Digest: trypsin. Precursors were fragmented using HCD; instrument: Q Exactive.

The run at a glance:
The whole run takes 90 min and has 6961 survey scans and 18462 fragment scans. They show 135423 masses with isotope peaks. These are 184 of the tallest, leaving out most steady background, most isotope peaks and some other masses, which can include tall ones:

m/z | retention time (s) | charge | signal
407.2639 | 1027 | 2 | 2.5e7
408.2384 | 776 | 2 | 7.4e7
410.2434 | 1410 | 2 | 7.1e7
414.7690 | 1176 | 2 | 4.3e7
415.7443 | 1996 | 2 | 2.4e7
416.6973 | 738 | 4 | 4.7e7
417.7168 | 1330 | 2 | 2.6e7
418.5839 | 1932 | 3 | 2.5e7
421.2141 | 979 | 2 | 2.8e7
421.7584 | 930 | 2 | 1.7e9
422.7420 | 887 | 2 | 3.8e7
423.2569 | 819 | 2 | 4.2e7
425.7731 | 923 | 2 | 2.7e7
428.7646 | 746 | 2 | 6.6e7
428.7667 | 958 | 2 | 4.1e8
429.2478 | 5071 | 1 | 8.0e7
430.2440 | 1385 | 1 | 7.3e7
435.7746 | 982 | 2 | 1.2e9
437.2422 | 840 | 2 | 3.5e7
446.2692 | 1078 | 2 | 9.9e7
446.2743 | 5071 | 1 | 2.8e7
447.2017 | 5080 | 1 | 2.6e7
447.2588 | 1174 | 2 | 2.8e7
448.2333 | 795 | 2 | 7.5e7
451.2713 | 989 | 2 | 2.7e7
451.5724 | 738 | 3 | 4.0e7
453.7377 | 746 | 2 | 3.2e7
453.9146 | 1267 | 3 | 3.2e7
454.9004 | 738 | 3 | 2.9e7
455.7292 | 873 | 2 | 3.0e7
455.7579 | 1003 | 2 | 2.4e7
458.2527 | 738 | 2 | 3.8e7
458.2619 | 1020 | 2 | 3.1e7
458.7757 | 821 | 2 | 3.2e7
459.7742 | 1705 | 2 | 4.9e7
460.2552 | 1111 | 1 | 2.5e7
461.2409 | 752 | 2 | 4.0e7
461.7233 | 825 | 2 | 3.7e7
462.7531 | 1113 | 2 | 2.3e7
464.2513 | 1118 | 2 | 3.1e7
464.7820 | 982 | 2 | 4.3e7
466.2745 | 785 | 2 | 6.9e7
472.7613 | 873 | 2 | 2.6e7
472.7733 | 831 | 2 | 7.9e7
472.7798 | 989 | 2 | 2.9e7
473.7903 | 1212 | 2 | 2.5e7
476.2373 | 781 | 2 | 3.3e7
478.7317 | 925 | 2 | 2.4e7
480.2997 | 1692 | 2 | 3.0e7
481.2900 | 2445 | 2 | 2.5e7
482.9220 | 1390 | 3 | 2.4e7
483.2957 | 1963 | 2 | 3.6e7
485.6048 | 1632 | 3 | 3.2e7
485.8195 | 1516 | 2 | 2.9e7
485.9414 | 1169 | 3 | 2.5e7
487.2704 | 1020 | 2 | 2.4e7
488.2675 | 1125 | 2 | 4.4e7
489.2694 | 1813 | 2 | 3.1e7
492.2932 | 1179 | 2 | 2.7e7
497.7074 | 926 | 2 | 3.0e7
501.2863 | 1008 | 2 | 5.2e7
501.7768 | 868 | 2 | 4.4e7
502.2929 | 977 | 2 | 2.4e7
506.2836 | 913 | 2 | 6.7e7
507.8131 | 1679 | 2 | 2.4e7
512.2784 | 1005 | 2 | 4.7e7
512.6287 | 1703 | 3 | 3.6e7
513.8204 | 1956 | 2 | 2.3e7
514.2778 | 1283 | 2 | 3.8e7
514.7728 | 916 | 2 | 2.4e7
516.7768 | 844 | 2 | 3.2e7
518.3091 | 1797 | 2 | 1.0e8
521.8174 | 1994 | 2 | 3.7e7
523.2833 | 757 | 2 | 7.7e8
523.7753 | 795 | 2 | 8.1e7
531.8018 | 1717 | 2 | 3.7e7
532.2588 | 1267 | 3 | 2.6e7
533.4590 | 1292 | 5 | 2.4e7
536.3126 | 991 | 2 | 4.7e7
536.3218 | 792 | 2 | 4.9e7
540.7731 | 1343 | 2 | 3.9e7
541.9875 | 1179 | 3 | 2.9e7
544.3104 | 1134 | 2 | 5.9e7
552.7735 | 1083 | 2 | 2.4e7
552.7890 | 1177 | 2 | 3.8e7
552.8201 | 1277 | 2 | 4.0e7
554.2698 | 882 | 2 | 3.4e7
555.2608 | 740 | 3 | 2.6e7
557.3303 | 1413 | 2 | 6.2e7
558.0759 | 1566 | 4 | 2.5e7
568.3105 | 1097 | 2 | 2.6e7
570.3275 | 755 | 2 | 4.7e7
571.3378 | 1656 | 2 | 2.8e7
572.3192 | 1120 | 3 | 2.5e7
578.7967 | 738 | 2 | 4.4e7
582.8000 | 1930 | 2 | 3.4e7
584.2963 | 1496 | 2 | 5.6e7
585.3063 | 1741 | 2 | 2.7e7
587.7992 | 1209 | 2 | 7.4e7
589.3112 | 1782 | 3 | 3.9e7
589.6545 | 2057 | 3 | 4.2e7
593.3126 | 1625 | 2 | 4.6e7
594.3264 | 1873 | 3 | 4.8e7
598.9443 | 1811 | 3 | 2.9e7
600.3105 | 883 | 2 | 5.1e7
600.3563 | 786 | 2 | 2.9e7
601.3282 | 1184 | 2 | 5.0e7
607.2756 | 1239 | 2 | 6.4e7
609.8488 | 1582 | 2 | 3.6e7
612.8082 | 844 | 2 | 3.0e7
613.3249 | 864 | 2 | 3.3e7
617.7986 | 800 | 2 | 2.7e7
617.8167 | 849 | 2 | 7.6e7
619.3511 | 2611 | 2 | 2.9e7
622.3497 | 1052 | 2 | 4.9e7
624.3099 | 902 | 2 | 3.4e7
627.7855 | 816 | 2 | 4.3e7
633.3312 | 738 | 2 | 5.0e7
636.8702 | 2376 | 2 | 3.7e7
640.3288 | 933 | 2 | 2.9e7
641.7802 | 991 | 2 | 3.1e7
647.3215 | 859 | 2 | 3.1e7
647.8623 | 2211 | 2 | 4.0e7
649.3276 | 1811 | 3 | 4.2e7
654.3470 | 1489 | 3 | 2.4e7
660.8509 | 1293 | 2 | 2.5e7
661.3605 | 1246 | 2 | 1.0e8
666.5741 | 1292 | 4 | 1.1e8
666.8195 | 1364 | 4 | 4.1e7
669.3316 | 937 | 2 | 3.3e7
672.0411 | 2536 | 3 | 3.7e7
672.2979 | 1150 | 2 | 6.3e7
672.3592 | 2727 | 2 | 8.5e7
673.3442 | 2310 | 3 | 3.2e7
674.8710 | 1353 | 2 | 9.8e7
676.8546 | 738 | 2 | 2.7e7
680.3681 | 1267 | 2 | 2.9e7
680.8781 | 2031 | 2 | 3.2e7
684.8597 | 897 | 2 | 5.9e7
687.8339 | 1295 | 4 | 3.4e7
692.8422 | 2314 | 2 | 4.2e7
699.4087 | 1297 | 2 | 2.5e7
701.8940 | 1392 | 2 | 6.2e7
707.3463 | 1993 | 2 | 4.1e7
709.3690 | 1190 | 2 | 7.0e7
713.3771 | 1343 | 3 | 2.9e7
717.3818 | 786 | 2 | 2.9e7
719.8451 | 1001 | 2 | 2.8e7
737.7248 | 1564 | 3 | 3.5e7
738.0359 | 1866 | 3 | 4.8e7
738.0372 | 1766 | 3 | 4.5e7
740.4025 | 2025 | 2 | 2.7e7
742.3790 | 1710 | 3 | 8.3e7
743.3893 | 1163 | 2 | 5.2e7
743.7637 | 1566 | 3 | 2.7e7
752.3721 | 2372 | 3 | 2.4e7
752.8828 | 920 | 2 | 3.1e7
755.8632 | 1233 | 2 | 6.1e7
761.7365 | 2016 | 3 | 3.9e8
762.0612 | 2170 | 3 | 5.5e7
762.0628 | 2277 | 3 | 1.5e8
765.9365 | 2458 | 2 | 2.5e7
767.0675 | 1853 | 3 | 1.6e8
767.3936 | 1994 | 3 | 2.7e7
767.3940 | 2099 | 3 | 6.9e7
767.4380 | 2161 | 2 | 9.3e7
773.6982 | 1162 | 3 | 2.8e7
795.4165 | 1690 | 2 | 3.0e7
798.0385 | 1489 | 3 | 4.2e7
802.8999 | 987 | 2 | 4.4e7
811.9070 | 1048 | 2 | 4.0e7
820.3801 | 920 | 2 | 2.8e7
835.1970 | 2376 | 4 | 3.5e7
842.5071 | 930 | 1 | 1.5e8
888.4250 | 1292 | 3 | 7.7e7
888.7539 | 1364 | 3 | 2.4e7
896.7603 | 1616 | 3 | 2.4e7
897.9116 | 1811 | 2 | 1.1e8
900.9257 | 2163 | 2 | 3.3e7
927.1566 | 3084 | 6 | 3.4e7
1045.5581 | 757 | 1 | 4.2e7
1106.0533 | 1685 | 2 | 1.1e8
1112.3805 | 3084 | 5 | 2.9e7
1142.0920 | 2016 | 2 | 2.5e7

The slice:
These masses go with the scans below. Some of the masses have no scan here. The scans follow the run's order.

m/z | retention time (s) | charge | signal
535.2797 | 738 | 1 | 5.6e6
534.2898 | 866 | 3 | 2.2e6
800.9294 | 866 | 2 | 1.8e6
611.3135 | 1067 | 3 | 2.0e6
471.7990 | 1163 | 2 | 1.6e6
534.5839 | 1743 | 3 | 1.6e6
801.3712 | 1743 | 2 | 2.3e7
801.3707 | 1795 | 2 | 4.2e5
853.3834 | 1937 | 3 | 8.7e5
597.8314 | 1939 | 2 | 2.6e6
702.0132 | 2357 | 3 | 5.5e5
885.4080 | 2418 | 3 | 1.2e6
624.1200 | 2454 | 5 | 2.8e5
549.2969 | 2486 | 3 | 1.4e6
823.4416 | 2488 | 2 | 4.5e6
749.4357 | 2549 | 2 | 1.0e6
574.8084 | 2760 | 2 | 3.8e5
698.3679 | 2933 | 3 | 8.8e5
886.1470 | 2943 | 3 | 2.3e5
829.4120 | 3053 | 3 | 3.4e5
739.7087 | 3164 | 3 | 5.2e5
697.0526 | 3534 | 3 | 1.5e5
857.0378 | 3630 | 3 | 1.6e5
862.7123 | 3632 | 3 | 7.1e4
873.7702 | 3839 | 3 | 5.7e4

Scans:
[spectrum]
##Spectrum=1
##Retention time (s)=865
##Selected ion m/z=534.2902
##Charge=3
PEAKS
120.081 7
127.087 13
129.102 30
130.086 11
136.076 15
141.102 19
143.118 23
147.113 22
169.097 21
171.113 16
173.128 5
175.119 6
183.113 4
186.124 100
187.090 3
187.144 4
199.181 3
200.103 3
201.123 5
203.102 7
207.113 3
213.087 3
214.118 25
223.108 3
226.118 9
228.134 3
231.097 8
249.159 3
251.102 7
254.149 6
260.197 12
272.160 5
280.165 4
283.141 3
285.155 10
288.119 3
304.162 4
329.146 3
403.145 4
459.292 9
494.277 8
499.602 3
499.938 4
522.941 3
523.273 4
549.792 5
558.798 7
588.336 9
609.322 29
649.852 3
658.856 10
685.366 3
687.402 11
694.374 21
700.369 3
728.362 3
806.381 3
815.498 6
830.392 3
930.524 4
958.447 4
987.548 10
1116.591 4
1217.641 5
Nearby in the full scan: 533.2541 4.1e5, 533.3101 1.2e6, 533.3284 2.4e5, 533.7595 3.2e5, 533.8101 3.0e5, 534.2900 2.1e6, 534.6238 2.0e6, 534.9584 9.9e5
Ions assigned: 129.10 = y1-H2O | 130.09 = y1-NH3 | 143.12 = VA-CO internal | 147.11 = y1 | 171.11 = VA internal | 173.13 = VT-CO internal | 183.11 = VT-H2O internal | 186.12 = a2 | 200.10 = AQ internal | 201.12 = VT internal | 203.10 = TE-CO internal | 213.09 = TE-H2O internal | 214.12 = b2 | 231.10 = TE internal | 254.15 = AVT-H2O internal | 260.20 = y2 | 272.16 = AVT internal | 285.16 = b3 | 288.12 = TEG internal | 329.15 = EAQ internal | 403.15 = TEGD internal | 459.29 = y4 | 494.28 = y9^2 | 549.79 = y10-H2O^2 | 558.80 = y10^2 | 588.34 = y5 | 609.32 = y11^2 | 649.85 = y12-H2O^2 | 658.86 = y12^2 | 685.37 = y13-H2O^2 | 687.40 = y6 | 694.37 = y13^2 | 815.50 = y7 | 930.52 = y8 | 987.55 = y9 | 1116.59 = y10 | 1217.64 = y11
Leading candidate: NVAVTEGDKVEAQLK
ID confidence: medium, 75%
Could also be: NVAVTEGDKVEAQIK, very low, 25%

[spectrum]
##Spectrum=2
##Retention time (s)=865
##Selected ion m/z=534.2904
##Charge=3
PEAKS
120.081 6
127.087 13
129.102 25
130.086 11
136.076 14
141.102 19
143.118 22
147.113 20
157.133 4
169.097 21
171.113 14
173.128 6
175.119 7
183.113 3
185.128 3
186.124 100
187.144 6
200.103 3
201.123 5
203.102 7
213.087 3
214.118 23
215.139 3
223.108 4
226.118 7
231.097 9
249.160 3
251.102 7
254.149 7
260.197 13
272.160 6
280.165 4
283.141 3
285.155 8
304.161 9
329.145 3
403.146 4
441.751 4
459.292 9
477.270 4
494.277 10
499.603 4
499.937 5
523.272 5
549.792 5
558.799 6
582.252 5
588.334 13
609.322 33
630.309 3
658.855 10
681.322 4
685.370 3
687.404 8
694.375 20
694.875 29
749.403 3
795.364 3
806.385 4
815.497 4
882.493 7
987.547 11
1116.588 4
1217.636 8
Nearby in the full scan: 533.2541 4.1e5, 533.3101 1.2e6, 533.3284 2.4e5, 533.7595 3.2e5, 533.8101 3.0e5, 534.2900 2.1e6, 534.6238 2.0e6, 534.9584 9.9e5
Ions assigned: 129.10 = y1-H2O | 130.09 = y1-NH3 | 143.12 = VA-CO internal | 147.11 = y1 | 171.11 = VA internal | 173.13 = VT-CO internal | 183.11 = VT-H2O internal | 186.12 = a2 | 200.10 = AQ internal | 201.12 = VT internal | 203.10 = TE-CO internal | 213.09 = TE-H2O internal | 214.12 = b2 | 231.10 = TE internal | 254.15 = AVT-H2O internal | 260.20 = y2 | 272.16 = AVT internal | 285.16 = b3 | 329.15 = EAQ internal | 403.15 = TEGD internal | 459.29 = y4 | 494.28 = y9^2 | 549.79 = y10-H2O^2 | 558.80 = y10^2 | 588.33 = y5 | 609.32 = y11^2 | 658.86 = y12^2 | 685.37 = y13-H2O^2 | 687.40 = y6 | 694.38 = y13^2 | 694.88 = y13^2 13C | 815.50 = y7 | 987.55 = y9 | 1116.59 = y10 | 1217.64 = y11
Leading candidate: NVAVTEGDKVEAQLK
ID confidence: medium, 75%
Could also be: NVAVTEGDKVEAQIK, very low, 25%

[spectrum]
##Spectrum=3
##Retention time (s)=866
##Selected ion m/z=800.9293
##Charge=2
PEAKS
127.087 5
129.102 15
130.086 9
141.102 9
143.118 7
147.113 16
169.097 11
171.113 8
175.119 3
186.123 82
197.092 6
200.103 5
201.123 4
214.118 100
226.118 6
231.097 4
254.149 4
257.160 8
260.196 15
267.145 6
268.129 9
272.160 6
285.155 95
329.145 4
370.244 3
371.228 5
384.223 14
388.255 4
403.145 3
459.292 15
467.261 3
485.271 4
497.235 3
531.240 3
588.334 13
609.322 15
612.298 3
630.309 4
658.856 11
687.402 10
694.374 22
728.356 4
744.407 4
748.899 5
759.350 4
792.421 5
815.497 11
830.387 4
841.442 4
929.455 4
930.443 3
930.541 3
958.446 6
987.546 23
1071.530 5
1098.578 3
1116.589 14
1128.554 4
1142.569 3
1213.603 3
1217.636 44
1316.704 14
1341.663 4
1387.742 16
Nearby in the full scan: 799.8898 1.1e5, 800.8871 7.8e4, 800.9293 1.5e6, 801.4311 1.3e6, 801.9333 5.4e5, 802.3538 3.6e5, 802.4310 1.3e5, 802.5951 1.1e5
Ions assigned: 129.10 = y1-H2O | 130.09 = y1-NH3 | 143.12 = VA-CO internal | 147.11 = y1 | 171.11 = VA internal | 186.12 = a2 | 197.09 = b2-NH3 | 200.10 = AQ internal | 201.12 = VT internal | 214.12 = b2 | 231.10 = TE internal | 254.15 = AVT-H2O internal | 257.16 = a3 | 260.20 = y2 | 267.15 = b3-H2O | 268.13 = b3-NH3 | 272.16 = AVT internal | 285.16 = b3 | 329.15 = EAQ internal | 370.24 = y3-H2O | 371.23 = y3-NH3 | 384.22 = b4 | 388.26 = y3 | 403.15 = TEGD internal | 459.29 = y4 | 467.26 = b5-H2O | 485.27 = b5 | 588.33 = y5 | 609.32 = y11^2 | 658.86 = y12^2 | 687.40 = y6 | 694.37 = y13^2 | 792.42 = prec-NH3^2 | 815.50 = y7 | 987.55 = y9 | 1098.58 = y10-H2O | 1116.59 = y10 | 1142.57 = b11 | 1213.60 = b12 | 1217.64 = y11 | 1316.70 = y12 | 1341.66 = b13 | 1387.74 = y13
Leading candidate: NVAVTEGDKVEAQLK
ID confidence: medium, 75%
Could also be: NVAVTEGDKVEAQIK, very low, 25%

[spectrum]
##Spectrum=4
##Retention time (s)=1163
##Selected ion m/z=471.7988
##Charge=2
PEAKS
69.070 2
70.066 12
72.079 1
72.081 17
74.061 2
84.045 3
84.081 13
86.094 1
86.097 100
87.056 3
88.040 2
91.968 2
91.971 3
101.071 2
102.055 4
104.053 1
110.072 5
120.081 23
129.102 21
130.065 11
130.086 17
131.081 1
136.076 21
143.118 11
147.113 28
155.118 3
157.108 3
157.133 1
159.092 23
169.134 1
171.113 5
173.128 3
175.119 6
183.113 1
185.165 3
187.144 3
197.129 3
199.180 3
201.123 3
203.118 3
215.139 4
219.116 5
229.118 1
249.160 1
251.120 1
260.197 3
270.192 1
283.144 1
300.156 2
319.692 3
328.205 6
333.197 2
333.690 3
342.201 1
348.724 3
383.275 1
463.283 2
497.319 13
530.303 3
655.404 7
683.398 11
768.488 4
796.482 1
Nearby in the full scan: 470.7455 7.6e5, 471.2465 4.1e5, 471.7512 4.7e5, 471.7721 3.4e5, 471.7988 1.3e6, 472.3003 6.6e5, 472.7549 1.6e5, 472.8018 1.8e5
Ions assigned: 84.08 = imm K-NH3 | 86.10 = imm L/I | 87.06 = imm N | 129.10 = y1-H2O | 130.09 = y1-NH3 | 147.11 = y1 | 159.09 = imm W | 249.16 = b4^2 | 260.20 = y2 | 270.19 = b2 | 333.20 = b5-H2O^2 | 333.69 = b5-NH3^2 | 342.20 = b5^2 | 383.28 = b3 | 463.28 = prec-NH3^2 | 497.32 = b4 | 655.40 = a5 | 683.40 = b5 | 768.49 = a6 | 796.48 = b6
Leading candidate: RLLNWIK
ID confidence: low, 40%
Could also be: RILNWLK, low, 40%

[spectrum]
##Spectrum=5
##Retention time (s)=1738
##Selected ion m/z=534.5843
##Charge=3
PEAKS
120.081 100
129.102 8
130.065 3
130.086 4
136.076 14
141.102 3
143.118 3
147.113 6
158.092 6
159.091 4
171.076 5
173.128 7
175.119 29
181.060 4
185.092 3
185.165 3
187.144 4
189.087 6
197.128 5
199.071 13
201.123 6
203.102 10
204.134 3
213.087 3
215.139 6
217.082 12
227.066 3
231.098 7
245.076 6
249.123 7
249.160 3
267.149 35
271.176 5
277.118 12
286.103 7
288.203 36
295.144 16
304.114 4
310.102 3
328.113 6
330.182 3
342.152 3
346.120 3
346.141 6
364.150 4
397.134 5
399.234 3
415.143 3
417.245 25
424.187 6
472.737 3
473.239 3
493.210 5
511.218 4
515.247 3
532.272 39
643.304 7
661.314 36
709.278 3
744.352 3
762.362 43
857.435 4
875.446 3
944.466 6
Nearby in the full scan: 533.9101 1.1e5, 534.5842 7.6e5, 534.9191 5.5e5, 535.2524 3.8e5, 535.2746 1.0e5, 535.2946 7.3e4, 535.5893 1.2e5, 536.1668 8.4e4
Ions assigned: 120.08 = imm F | 158.09 = y1-NH3 | 173.13 = SL-CO internal | 175.12 = y1 | 187.14 = LT-CO internal | 189.09 = ES-CO internal | 197.13 = LT-H2O internal | 199.07 = ES-H2O internal | 201.12 = SL internal | 203.10 = TE-CO internal | 213.09 = TE-H2O internal | 215.14 = LT internal | 217.08 = ES internal | 227.07 = ED-H2O internal | 231.10 = TE internal | 245.08 = ED internal | 249.12 = FE-CO internal | 267.15 = a2 | 271.18 = y2-NH3 | 277.12 = FE internal | 286.10 = SES-H2O internal | 288.20 = y2 | 295.14 = b2 | 304.11 = SES internal | 346.14 = FES-H2O internal | 364.15 = FES internal | 399.23 = y3-H2O | 417.25 = y3 | 424.19 = b3 | 472.74 = y8-H2O^2 | 473.24 = y8-H2O^2 13C | 493.21 = b4-H2O | 511.22 = b4 | 515.25 = y4-NH3 | 532.27 = y4 | 643.30 = y5-H2O | 661.31 = y5 | 709.28 = b6-H2O | 744.35 = y6-H2O | 762.36 = y6 | 857.44 = y7-H2O | 875.45 = y7 | 944.47 = y8-H2O
Leading candidate: FFESESLTEDELR
ID confidence: high, 99%

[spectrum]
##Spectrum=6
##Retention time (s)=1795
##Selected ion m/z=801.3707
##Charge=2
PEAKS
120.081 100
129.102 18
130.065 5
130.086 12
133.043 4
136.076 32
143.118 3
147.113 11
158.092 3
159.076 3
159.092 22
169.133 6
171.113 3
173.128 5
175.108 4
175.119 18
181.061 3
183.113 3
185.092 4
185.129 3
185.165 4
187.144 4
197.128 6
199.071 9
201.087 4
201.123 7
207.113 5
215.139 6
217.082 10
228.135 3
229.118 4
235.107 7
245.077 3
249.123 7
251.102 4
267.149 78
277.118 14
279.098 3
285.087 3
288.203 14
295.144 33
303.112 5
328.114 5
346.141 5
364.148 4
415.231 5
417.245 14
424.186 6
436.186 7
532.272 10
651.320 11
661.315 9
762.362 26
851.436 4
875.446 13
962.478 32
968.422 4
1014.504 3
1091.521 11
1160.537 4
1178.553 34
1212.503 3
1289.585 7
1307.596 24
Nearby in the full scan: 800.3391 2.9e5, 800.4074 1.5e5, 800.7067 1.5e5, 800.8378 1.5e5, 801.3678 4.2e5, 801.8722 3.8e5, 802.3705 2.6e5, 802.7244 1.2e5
Same neutral mass as scan 5, in a different charge state. The peaks in common include that scan's b3, y1, y2, y3, y4, y5, y6 and y7.
Ions assigned: 120.08 = imm F | 158.09 = y1-NH3 | 173.13 = SL-CO internal | 175.12 = y1 | 183.11 = SL-H2O internal | 187.14 = LT-CO internal | 197.13 = LT-H2O internal | 199.07 = ES-H2O internal | 201.12 = SL internal | 215.14 = LT internal | 217.08 = ES internal | 245.08 = ED internal | 249.12 = FE-CO internal | 267.15 = a2 | 277.12 = FE internal | 288.20 = y2 | 295.14 = b2 | 346.14 = FES-H2O internal | 364.15 = FES internal | 417.25 = y3 | 424.19 = b3 | 532.27 = y4 | 661.32 = y5 | 762.36 = y6 | 875.45 = y7 | 962.48 = y8 | 1091.52 = y9 | 1160.54 = y10-H2O | 1178.55 = y10 | 1289.59 = y11-H2O | 1307.60 = y11
Leading candidate: FFESESLTEDELR
ID confidence: high, 99%

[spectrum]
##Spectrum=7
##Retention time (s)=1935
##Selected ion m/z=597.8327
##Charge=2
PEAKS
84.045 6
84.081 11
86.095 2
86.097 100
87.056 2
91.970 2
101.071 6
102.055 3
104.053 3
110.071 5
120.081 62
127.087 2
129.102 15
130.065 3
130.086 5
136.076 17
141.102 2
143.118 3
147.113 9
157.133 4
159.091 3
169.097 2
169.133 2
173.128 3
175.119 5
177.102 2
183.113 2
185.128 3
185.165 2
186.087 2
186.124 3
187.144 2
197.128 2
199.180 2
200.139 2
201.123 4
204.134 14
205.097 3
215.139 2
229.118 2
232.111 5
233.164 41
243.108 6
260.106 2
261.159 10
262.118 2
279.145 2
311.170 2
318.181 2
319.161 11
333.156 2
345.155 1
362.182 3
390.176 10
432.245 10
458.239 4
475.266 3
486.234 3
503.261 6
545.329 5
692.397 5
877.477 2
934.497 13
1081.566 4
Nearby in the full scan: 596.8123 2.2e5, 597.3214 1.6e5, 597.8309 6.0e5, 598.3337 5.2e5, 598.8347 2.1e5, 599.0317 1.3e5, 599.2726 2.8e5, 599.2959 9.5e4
Ions assigned: 84.05 = imm Q-NH3 | 84.08 = imm K-NH3 | 86.10 = imm L/I | 101.07 = imm Q | 120.08 = imm F | 129.10 = y1-H2O | 130.09 = y1-NH3 | 147.11 = y1 | 177.10 = FG-CO internal | 186.09 = GQ internal | 186.12 = y2-H2O | 201.12 = ID-CO internal | 204.13 = y2 | 205.10 = FG internal | 229.12 = ID internal | 233.16 = a2 | 243.11 = GGQ internal | 261.16 = b2 | 262.12 = FGG internal | 318.18 = b3 | 319.16 = y3 | 333.16 = GQF internal | 390.18 = FGGQ internal | 432.25 = y4 | 475.27 = a5 | 486.23 = b5-NH3 | 503.26 = b5 | 545.33 = y5 | 692.40 = y6 | 877.48 = y8 | 934.50 = y9 | 1081.57 = y10
Leading candidate: IFGGQFIIDGK
ID confidence: high, 99%

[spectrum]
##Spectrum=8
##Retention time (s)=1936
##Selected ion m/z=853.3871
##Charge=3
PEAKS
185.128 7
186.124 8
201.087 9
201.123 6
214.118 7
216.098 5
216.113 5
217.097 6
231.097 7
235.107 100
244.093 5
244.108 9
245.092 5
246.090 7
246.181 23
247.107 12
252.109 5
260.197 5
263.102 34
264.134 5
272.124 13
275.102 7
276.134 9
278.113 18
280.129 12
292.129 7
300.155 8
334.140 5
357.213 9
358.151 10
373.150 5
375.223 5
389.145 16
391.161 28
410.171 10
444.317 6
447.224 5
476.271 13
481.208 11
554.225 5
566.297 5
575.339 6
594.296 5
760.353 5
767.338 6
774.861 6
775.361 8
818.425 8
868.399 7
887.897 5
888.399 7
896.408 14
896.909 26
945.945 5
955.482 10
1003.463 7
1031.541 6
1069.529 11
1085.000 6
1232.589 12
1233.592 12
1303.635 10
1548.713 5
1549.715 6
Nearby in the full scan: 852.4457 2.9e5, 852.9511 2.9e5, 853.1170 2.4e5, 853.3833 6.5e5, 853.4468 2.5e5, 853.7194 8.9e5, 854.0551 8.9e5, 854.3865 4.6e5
Ions assigned: 186.12 = NV-CO internal | 201.12 = VT internal | 214.12 = NV internal | 216.10 = NE-CO internal | 216.11 = GW-CO internal | 231.10 = TE internal | 235.11 = a2 | 244.09 = NE internal | 244.11 = GW internal | 245.09 = b2-H2O | 246.09 = NM internal | 246.18 = y2 | 252.11 = NH internal | 263.10 = b2 | 264.13 = QY-CO internal | 276.13 = FQ internal | 278.11 = YN internal | 292.13 = QY internal | 357.21 = y3-H2O | 358.15 = GWN internal | 373.15 = b3-H2O | 375.22 = y3 | 391.16 = b3 | 476.27 = y4 | 554.23 = b4 | 575.34 = y5 | 767.34 = b6 | 774.86 = y13^2 | 775.36 = y13^2 13C | 818.43 = y7 | 887.90 = y15-NH3^2 | 888.40 = y15-NH3^2 13C | 896.41 = y15^2 | 896.91 = y15^2 13C | 945.95 = y16^2 | 955.48 = y8 | 1069.53 = y9 | 1232.59 = y10 | 1233.59 = y10 13C | 1303.64 = y11 | 1548.71 = y13 | 1549.72 = y13 13C
Leading candidate: DFQYNVGWNMAYNHNEVTEVK
ID confidence: high, 99%

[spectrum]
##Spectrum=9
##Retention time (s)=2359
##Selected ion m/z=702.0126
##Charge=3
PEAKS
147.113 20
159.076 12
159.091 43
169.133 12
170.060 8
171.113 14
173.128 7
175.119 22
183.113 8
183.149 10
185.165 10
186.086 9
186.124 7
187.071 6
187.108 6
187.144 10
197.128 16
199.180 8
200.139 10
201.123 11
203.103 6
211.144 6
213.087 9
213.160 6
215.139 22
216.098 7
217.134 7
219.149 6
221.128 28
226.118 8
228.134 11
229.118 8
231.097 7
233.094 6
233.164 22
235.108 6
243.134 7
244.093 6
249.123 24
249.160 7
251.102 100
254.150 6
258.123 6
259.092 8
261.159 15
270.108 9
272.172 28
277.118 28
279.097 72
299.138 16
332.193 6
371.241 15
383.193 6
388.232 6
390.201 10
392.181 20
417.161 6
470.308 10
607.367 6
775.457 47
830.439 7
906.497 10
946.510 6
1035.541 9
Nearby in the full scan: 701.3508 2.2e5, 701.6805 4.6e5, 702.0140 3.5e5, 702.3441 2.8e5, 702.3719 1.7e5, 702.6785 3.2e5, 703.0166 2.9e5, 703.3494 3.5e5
Ions assigned: 175.12 = y1 | 186.12 = y3^2 | 251.10 = a2 | 272.17 = y2 | 279.10 = b2 | 371.24 = y3 | 388.23 = y7^2 | 390.20 = LFE internal | 392.18 = b3 | 417.16 = GTEE internal | 470.31 = y4 | 607.37 = y5 | 775.46 = y7 | 906.50 = y8 | 1035.54 = y9
Leading candidate: DYLFEIGTEEMPAHVVPR as its M+1 isotope
ID confidence: high, 99%

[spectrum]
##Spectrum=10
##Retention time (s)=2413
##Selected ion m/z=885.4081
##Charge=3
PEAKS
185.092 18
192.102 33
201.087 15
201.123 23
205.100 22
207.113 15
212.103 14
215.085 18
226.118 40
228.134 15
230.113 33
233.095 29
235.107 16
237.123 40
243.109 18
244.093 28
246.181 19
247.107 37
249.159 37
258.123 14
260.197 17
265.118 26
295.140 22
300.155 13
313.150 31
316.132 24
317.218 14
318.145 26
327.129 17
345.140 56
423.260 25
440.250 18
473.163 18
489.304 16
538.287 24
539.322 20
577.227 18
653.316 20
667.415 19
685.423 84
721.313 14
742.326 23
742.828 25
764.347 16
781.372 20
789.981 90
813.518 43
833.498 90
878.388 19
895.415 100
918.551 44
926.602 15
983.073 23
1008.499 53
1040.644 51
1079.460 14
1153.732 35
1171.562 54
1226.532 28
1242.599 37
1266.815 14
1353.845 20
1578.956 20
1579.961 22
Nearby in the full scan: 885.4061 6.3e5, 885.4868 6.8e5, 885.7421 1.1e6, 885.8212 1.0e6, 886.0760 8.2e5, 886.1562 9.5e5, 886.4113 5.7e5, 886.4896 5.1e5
Ions assigned: 237.12 = a2 | 247.11 = b2-H2O | 260.20 = y2 | 265.12 = b2 | 318.15 = b3-H2O | 423.26 = y3 | 473.16 = NQDD internal | 538.29 = y4 | 653.32 = y5 | 721.31 = b6 | 742.33 = b12^2 | 742.83 = b12^2 13C | 764.35 = y6-NH3 | 781.37 = y6 | 878.39 = y7-NH3 | 895.42 = y7 | 1008.50 = y8 | 1079.46 = b9 | 1171.56 = y9 | 1226.53 = b10 | 1242.60 = y10
Leading candidate: YTAEQQKDDFWAYINQDDYLK
ID confidence: high, 99%

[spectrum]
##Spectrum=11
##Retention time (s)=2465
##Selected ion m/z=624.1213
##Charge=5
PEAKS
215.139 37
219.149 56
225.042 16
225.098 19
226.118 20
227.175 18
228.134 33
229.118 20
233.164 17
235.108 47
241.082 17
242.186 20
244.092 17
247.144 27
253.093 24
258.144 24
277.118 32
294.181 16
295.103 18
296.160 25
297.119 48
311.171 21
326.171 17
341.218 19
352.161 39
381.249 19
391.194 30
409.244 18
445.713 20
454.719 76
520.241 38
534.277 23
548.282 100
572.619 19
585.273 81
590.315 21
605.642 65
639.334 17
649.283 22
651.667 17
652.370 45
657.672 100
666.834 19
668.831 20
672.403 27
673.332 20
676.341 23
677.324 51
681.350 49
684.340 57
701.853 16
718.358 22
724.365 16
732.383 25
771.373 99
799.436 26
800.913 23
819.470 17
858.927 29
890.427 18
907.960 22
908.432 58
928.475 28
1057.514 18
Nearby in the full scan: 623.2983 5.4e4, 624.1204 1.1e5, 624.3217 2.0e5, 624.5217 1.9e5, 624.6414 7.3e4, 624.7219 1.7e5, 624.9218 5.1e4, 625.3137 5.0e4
Ions assigned: 215.14 = TI internal | 225.10 = HS internal | 227.18 = LL internal | 228.13 = AGV internal | 242.19 = LK internal | 253.09 = DH internal | 277.12 = FE internal | 296.16 = b3-H2O | 352.16 = VDH internal | 391.19 = y3 | 409.24 = b4-H2O | 445.71 = y8-H2O^2 | 454.72 = y8^2 | 520.24 = KDFE internal | 534.28 = y14^3 | 572.62 = y15^3 | 585.27 = y5 | 605.64 = y16^3 | 652.37 = b6-H2O | 657.67 = y18^3 | 666.83 = y12-H2O^2 | 681.35 = y19^3 | 684.34 = y6 | 724.37 = y20^3 | 732.38 = y13^2 | 771.37 = y7 | 799.44 = b7-H2O | 800.91 = y14^2 | 890.43 = y8-H2O | 907.96 = y16^2 | 908.43 = y8 | 928.48 = b8-H2O | 1057.51 = b9-H2O
Leading candidate: EALLKDFEEAGVVDHIETIVHSVGHSER
ID confidence: fairly high, 90%

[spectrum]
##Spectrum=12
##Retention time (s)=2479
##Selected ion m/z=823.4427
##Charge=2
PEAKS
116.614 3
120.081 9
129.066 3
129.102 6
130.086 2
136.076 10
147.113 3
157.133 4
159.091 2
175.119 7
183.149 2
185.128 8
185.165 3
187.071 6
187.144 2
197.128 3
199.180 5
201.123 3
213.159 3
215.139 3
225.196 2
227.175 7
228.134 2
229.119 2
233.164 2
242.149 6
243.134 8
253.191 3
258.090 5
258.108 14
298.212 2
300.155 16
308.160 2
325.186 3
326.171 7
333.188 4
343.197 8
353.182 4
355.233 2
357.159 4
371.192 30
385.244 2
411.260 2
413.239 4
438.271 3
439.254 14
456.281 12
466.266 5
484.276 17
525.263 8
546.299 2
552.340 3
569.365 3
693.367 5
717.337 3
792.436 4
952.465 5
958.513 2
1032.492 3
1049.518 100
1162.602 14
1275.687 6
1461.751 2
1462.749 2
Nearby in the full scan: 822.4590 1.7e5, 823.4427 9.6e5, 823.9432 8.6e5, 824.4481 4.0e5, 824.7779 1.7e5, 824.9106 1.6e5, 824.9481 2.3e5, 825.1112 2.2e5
Ions assigned: 120.08 = imm F | 129.07 = AG internal | 157.13 = a2 | 175.12 = y1 | 185.13 = b2 | 187.07 = GE internal | 199.18 = LL-CO internal | 215.14 = EL-CO internal | 227.18 = LL internal | 242.15 = b3 | 243.13 = EL internal | 258.09 = PC(+57.02) internal | 258.11 = AGE internal | 300.16 = GEL internal | 333.19 = y3 | 343.20 = a4 | 353.18 = b4-H2O | 357.16 = PC(+57.02)V internal | 371.19 = b4 | 413.24 = GELL internal | 456.28 = a5 | 466.27 = b5-H2O | 484.28 = b5 | 525.26 = y9^2 | 546.30 = y5 | 693.37 = y6 | 717.34 = PC(+57.02)VFNV internal | 792.44 = y7 | 952.47 = y8 | 1032.49 = y9-NH3 | 1049.52 = y9 | 1162.60 = y10 | 1275.69 = y11 | 1461.75 = y13 | 1462.75 = y13 13C
Leading candidate: IAGELLPC(+57.02)VFNVSAR
ID confidence: high, 99%

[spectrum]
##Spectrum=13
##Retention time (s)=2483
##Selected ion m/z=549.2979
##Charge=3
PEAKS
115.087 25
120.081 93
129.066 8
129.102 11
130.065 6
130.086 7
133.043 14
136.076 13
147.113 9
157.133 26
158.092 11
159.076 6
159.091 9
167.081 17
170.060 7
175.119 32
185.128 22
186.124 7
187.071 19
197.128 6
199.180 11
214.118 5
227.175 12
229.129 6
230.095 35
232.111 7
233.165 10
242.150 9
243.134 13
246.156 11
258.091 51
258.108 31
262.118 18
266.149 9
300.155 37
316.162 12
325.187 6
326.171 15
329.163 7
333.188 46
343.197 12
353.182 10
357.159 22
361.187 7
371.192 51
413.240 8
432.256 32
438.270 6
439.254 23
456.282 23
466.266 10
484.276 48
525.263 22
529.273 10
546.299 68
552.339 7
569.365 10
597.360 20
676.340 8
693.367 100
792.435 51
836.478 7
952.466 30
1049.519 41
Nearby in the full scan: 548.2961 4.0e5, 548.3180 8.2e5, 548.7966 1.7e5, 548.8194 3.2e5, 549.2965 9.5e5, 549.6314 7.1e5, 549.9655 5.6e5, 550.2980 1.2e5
The same neutral mass as scan 12, in a different charge state and at about the same time. Recurring here: that scan's y1, y3, y5, y6, y7, y8, y9 and y9^2.
Ions assigned: 120.08 = imm F | 129.07 = AG internal | 133.04 = imm C(cam) | 157.13 = a2 | 158.09 = y1-NH3 | 159.08 = SA internal | 175.12 = y1 | 185.13 = b2 | 186.12 = NV-CO internal | 187.07 = GE internal | 199.18 = LL-CO internal | 214.12 = NV internal | 227.18 = LL internal | 229.13 = y2-NH3 | 230.10 = PC(+57.02)-CO internal | 242.15 = b3 | 243.13 = EL internal | 246.16 = y2 | 258.09 = PC(+57.02) internal | 258.11 = AGE internal | 262.12 = FN internal | 300.16 = GEL internal | 316.16 = y3-NH3 | 333.19 = y3 | 343.20 = a4 | 353.18 = b4-H2O | 357.16 = PC(+57.02)V internal | 361.19 = VFN internal | 371.19 = b4 | 413.24 = GELL internal | 432.26 = y4 | 456.28 = a5 | 466.27 = b5-H2O | 484.28 = b5 | 525.26 = y9^2 | 529.27 = y5-NH3 | 546.30 = y5 | 569.37 = a6 | 597.36 = b6 | 676.34 = y6-NH3 | 693.37 = y6 | 792.44 = y7 | 952.47 = y8 | 1049.52 = y9
Leading candidate: IAGELLPC(+57.02)VFNVSAR
ID confidence: high, 99%

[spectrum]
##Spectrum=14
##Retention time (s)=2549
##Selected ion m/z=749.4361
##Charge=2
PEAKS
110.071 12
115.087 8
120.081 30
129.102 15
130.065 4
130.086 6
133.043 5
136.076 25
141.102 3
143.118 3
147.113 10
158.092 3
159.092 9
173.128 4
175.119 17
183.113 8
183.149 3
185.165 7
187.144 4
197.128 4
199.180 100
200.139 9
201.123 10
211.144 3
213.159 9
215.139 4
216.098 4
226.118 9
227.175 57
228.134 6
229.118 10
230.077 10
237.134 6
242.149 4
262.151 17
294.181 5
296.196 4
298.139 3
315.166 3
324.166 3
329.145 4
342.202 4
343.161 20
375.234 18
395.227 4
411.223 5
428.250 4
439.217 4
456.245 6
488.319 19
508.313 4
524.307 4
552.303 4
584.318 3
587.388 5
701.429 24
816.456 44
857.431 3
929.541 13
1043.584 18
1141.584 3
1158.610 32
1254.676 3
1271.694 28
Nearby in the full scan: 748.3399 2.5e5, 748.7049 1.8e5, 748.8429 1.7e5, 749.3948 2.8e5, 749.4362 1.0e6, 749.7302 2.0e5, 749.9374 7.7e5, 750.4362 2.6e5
Ions assigned: 158.09 = y1-NH3 | 175.12 = y1 | 199.18 = a2 | 200.14 = AK internal | 201.12 = LD-CO internal | 227.18 = b2 | 228.13 = NL internal | 229.12 = LD internal | 230.08 = DN internal | 242.15 = LQ internal | 552.30 = b5-NH3 | 816.46 = y7 | 929.54 = y8 | 1043.58 = y9 | 1141.58 = y10-NH3 | 1158.61 = y10 | 1254.68 = y11-NH3 | 1271.69 = y11
Leading candidate: IILDNLQAKGKER
ID confidence: medium, 75%

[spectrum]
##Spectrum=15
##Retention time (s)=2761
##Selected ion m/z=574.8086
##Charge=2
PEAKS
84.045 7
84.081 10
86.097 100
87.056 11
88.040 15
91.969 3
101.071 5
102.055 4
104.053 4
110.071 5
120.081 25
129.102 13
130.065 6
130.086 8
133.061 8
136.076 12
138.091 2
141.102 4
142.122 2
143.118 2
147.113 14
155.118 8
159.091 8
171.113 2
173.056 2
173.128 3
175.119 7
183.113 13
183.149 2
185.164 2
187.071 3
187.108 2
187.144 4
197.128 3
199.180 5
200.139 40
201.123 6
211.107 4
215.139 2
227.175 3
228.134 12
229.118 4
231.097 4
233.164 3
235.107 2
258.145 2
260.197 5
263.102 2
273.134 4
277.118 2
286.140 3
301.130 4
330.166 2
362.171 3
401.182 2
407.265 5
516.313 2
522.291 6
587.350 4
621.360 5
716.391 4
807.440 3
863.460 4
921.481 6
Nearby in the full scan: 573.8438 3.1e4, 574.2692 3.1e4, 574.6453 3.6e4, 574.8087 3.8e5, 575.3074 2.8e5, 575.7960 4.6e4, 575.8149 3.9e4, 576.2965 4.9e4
Ions assigned: 84.08 = imm K-NH3 | 86.10 = imm L/I | 87.06 = a1 | 88.04 = imm D | 120.08 = imm F | 129.10 = y1-H2O | 130.09 = y1-NH3 | 147.11 = y1 | 159.09 = imm W | 200.14 = a2 | 211.11 = b2-NH3 | 228.13 = b2 | 235.11 = DF-CO internal | 260.20 = y2 | 263.10 = DF internal | 273.13 = NW-CO internal | 301.13 = NW internal | 362.17 = VDF internal | 401.18 = WVD internal | 407.27 = y3 | 522.29 = y4 | 621.36 = y5 | 807.44 = y6 | 921.48 = y7
Leading candidate: NLNWVDFLK
ID confidence: high, 99%

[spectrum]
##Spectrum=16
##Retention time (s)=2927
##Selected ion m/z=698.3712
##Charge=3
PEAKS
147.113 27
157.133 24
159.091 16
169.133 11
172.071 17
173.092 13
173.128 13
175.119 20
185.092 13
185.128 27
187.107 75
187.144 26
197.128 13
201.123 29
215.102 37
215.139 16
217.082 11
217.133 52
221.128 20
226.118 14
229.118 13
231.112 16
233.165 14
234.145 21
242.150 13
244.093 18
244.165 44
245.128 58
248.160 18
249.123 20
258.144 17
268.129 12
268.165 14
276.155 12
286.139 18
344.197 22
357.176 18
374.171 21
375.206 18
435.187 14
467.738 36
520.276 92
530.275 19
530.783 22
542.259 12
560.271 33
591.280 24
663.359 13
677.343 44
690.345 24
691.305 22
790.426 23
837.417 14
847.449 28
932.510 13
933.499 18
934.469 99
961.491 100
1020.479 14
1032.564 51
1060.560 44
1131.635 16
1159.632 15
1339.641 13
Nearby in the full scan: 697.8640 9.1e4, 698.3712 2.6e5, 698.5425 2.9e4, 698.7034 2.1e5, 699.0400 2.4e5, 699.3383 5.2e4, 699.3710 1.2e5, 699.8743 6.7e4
Ions assigned: 147.11 = y1 | 244.17 = y2 | 344.20 = VPF internal | 374.17 = LME internal | 375.21 = y3 | 467.74 = y8^2 | 530.28 = b4 | 530.78 = b9^2 | 560.27 = PFVSE internal | 591.28 = y5 | 677.34 = b5 | 690.35 = y6 | 790.43 = b6 | 837.42 = y7 | 847.45 = b7 | 933.50 = a8 | 934.47 = y8 | 961.49 = b8 | 1032.56 = a9 | 1060.56 = b9 | 1131.64 = a10 | 1159.63 = b10
Leading candidate: RLMEFLGNVVPFVSEMPK
ID confidence: high, 99%

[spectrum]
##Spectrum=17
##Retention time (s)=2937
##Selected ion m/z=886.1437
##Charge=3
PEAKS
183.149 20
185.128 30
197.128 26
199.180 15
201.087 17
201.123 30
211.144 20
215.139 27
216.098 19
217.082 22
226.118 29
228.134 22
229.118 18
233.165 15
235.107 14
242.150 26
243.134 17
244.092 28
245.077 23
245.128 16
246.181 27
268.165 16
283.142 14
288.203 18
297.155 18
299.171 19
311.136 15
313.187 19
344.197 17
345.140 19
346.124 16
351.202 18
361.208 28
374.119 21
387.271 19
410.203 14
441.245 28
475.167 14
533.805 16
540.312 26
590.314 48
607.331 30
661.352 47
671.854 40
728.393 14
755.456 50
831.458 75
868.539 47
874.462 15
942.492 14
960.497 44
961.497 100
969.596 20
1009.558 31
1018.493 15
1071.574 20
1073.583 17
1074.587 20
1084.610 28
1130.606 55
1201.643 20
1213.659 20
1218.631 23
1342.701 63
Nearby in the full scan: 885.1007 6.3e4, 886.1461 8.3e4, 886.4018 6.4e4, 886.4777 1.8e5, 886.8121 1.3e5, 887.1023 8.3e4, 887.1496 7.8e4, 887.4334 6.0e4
Ions assigned: 185.13 = AI internal | 197.13 = LT-H2O internal | 215.14 = LT internal | 216.10 = QD-CO internal | 217.08 = TD internal | 242.15 = LAG internal | 243.13 = EL internal | 244.09 = QD internal | 245.08 = DE internal | 245.13 = PF internal | 246.18 = y2 | 344.20 = PFV internal | 345.14 = TQD internal | 346.12 = TDE internal | 361.21 = y3 | 374.12 = DEE internal | 475.17 = TDEE internal | 533.81 = b10-H2O^2 | 590.31 = y5 | 607.33 = b11^2 | 661.35 = y6 | 671.85 = b12^2 | 728.39 = b13^2 | 755.46 = b7 | 831.46 = y8 | 868.54 = b8 | 942.49 = y9-H2O | 960.50 = y9 | 969.60 = b9 | 1073.58 = y10 | 1074.59 = y10 13C | 1084.61 = b10 | 1130.61 = y11 | 1201.64 = y12 | 1213.66 = b11 | 1342.70 = b12
Leading candidate: AAIRPFVLTDEELAGIEGLATQDVK
ID confidence: high, 99%

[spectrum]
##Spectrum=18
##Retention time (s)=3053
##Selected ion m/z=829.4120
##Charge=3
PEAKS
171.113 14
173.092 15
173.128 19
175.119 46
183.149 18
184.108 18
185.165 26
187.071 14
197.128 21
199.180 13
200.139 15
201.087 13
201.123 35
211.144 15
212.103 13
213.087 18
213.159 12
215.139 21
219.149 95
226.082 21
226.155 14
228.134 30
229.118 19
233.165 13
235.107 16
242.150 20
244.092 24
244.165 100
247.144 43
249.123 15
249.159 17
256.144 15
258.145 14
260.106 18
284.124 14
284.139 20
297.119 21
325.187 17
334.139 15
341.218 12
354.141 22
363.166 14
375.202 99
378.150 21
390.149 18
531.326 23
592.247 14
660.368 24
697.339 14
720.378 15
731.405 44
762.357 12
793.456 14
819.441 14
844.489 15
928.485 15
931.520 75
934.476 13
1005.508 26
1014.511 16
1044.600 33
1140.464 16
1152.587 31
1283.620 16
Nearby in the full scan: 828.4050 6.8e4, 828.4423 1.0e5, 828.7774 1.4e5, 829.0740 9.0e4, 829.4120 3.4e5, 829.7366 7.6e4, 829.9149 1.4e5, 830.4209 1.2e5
Ions assigned: 175.12 = y1 | 226.08 = b2-H2O | 242.15 = AGI internal | 244.09 = b2 | 297.12 = b3-H2O | 354.14 = b4-H2O | 531.33 = y5 | 660.37 = y6 | 731.41 = y7 | 844.49 = y8 | 931.52 = y9 | 1044.60 = y10
Leading candidate: ENAGIFC(+57.02)HNNPWISIAETVVGR as its M+2 isotope
ID confidence: medium, 80%

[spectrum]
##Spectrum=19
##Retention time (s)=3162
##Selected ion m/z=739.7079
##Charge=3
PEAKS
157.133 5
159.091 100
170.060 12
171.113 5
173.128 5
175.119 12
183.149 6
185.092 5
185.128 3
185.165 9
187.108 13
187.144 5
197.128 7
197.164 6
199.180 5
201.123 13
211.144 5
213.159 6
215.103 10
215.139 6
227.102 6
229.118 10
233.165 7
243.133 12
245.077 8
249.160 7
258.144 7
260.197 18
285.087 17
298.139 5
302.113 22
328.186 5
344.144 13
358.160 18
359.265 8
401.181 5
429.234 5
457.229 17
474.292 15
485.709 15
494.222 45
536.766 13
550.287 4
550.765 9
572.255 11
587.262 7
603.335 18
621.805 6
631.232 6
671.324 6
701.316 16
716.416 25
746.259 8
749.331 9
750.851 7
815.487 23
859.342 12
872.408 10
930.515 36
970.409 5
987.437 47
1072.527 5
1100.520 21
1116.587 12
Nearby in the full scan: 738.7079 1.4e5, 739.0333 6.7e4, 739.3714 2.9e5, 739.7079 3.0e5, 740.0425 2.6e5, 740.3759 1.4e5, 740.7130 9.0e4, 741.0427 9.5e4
Ions assigned: nothing assigned
Leading candidate: unknown

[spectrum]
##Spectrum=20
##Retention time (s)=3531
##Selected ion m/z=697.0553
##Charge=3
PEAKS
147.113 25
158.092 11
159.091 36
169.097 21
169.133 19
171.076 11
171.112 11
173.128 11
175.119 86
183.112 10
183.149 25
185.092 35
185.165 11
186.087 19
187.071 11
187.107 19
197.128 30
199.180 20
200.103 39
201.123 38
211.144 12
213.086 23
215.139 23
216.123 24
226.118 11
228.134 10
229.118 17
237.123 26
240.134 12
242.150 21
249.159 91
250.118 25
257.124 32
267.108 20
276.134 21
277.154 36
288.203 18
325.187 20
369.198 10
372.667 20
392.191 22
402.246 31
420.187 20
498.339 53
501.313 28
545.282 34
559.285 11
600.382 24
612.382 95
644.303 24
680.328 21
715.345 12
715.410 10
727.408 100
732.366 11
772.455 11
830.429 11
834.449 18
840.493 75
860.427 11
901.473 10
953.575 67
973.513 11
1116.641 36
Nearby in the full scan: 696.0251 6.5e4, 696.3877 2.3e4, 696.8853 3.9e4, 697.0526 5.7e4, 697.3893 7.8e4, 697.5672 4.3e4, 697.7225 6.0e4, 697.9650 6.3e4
Ions assigned: 158.09 = y1-NH3 | 175.12 = y1 | 200.10 = GAA internal | 242.15 = LGA internal | 257.12 = b3 | 288.20 = y2 | 325.19 = NPL internal | 392.19 = a4 | 420.19 = b4 | 498.34 = y4 | 612.38 = y5 | 644.30 = b7-NH3 | 715.35 = b8-NH3 | 727.41 = y6 | 732.37 = b8 | 840.49 = y7 | 860.43 = b9 | 953.58 = y8 | 973.51 = b10 | 1116.64 = y9
Leading candidate: AANYLGAAQLYLLDNPLLR
ID confidence: high, 99%

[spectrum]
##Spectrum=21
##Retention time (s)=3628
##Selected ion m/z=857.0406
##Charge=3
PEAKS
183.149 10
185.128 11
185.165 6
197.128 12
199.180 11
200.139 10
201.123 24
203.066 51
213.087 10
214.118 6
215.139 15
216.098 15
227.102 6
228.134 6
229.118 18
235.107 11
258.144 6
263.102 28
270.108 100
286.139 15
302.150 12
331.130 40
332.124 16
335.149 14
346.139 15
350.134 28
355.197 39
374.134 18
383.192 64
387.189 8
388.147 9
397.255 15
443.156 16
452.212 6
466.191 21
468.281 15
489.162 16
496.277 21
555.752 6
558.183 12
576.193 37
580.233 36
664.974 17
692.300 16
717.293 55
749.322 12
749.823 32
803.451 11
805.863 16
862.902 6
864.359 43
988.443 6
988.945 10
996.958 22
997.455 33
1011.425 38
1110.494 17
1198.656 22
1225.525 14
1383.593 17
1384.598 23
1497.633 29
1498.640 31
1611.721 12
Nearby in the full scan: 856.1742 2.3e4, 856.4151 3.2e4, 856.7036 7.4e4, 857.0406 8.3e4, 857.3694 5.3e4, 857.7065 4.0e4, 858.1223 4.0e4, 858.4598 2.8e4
Ions assigned: 270.11 = PGD internal | 286.14 = GDL internal | 332.12 = FDS-H2O internal | 335.15 = y2 | 346.14 = a3 | 350.13 = FDS internal | 374.13 = b3 | 383.19 = PGDL internal | 388.15 = NGTD internal | 466.19 = y3 | 489.16 = b4 | 496.28 = PGDLI internal | 558.18 = b5-H2O | 576.19 = b5 | 749.82 = y12^2 | 862.90 = y14^2 | 988.44 = y17-H2O^2 | 988.95 = y17-NH3^2 | 997.46 = y17^2 | 1225.53 = b12-NH3 | 1384.60 = y11 | 1498.64 = y12 | 1611.72 = y13
Leading candidate: (-17.03)-QDFDSPGDLINGTDVFFHDMC(+57.02)R
ID confidence: medium, 80%

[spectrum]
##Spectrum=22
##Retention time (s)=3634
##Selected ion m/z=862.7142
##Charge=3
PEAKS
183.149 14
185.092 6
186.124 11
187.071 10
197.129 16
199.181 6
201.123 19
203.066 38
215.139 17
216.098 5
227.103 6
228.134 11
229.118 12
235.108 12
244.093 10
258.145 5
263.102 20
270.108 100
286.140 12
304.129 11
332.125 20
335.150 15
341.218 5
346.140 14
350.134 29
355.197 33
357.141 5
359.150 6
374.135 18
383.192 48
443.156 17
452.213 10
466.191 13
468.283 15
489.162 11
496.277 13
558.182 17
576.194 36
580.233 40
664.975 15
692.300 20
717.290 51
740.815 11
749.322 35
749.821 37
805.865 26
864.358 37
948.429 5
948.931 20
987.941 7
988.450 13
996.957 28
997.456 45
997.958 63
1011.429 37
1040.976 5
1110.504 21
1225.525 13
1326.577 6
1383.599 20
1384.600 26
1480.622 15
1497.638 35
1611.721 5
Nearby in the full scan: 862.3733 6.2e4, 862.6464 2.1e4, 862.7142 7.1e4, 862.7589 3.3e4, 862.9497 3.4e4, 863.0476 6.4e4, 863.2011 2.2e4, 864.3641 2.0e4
Ions assigned: 185.09 = SP internal | 201.12 = DL-CO internal | 203.07 = DS internal | 216.10 = a2 | 228.13 = IN internal | 229.12 = DL internal | 235.11 = DF-CO internal | 244.09 = b2 | 263.10 = DF internal | 270.11 = PGD internal | 286.14 = GDL internal | 332.13 = FDS-H2O internal | 335.15 = y2 | 341.22 = LIN internal | 350.13 = FDS internal | 357.14 = DSPG internal | 359.15 = y5^2 | 374.14 = b3-NH3 | 383.19 = PGDL internal | 466.19 = y3 | 489.16 = b4-NH3 | 496.28 = PGDLI internal | 576.19 = b5-NH3 | 580.23 = y4 | 692.30 = y11^2 | 717.29 = y5 | 740.82 = y12-NH3^2 | 749.32 = y12^2 | 749.82 = y12^2 13C | 805.87 = y13^2 | 864.36 = y6 | 948.43 = y16^2 | 948.93 = y16^2 13C | 988.45 = y17-NH3^2 | 996.96 = y17^2 | 997.46 = y17^2 13C | 997.96 = y17^2 13C2 | 1011.43 = y7 | 1110.50 = y8 | 1225.53 = y9 | 1326.58 = y10 | 1383.60 = y11 | 1384.60 = y11 13C | 1480.62 = y12-NH3 | 1497.64 = y12
Leading candidate: QDFDSPGDLINGTDVFFHNMC(+57.02)R as its M+1 isotope
ID confidence: fairly high, 90%

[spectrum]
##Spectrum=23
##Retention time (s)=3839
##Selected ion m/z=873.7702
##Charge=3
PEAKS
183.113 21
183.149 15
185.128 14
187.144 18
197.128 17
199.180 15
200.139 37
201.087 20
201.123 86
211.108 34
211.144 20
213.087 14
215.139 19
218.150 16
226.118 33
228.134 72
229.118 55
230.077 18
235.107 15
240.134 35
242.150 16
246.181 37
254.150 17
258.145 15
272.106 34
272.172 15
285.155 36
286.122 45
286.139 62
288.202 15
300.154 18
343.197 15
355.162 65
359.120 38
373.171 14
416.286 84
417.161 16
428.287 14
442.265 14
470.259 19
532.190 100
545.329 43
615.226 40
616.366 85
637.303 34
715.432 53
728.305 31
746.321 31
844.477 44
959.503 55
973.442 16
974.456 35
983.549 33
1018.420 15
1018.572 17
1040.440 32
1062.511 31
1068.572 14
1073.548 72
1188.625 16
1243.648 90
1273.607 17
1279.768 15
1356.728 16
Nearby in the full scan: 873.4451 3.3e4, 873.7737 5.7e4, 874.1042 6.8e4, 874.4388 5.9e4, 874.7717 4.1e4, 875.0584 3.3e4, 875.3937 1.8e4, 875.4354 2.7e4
Ions assigned: 246.18 = y2 | 272.11 = b3-H2O | 285.16 = NLG internal | 286.12 = MPG internal | 300.15 = EVA internal | 359.12 = NDE internal | 416.29 = y4 | 417.16 = MPGM internal | 442.27 = TILN internal | 532.19 = PGMMD internal | 545.33 = y5 | 616.37 = y6 | 715.43 = y7 | 844.48 = y8 | 959.50 = y9 | 1073.55 = y10 | 1243.65 = y12 | 1356.73 = y13
Leading candidate: ASMPGMMDTILNLGLNDEVAEGLVK as its M+1 isotope
ID confidence: fairly high, 85%

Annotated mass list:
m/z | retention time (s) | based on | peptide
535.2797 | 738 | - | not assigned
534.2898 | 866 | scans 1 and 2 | NVAVTEGDKVEAQLK (I or L uncertain)
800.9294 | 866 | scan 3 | NVAVTEGDKVEAQLK (I or L uncertain)
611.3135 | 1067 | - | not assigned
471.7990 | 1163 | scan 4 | RLLNWIK (only a guess)
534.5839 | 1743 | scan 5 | FFESESLTEDELR
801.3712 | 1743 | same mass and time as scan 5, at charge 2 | FFESESLTEDELR
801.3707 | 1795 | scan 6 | FFESESLTEDELR
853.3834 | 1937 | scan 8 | DFQYNVGWNMAYNHNEVTEVK
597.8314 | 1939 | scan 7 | IFGGQFIIDGK
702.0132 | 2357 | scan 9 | DYLFEIGTEEMPAHVVPR as its M+1 isotope
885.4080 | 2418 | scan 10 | YTAEQQKDDFWAYINQDDYLK
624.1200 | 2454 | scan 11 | EALLKDFEEAGVVDHIETIVHSVGHSER
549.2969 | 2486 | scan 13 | IAGELLPC(+57.02)VFNVSAR
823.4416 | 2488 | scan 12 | IAGELLPC(+57.02)VFNVSAR
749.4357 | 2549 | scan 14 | IILDNLQAKGKER (uncertain)
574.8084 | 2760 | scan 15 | NLNWVDFLK
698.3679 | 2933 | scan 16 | RLMEFLGNVVPFVSEMPK
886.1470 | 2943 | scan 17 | AAIRPFVLTDEELAGIEGLATQDVK
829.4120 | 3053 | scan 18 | ENAGIFC(+57.02)HNNPWISIAETVVGR as its M+2 isotope (uncertain)
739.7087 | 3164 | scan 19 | not assigned
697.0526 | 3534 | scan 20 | AANYLGAAQLYLLDNPLLR
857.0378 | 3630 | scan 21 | (-17.03)-QDFDSPGDLINGTDVFFHDMC(+57.02)R (uncertain)
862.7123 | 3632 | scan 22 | QDFDSPGDLINGTDVFFHNMC(+57.02)R as its M+1 isotope
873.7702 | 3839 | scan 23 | ASMPGMMDTILNLGLNDEVAEGLVK as its M+1 isotope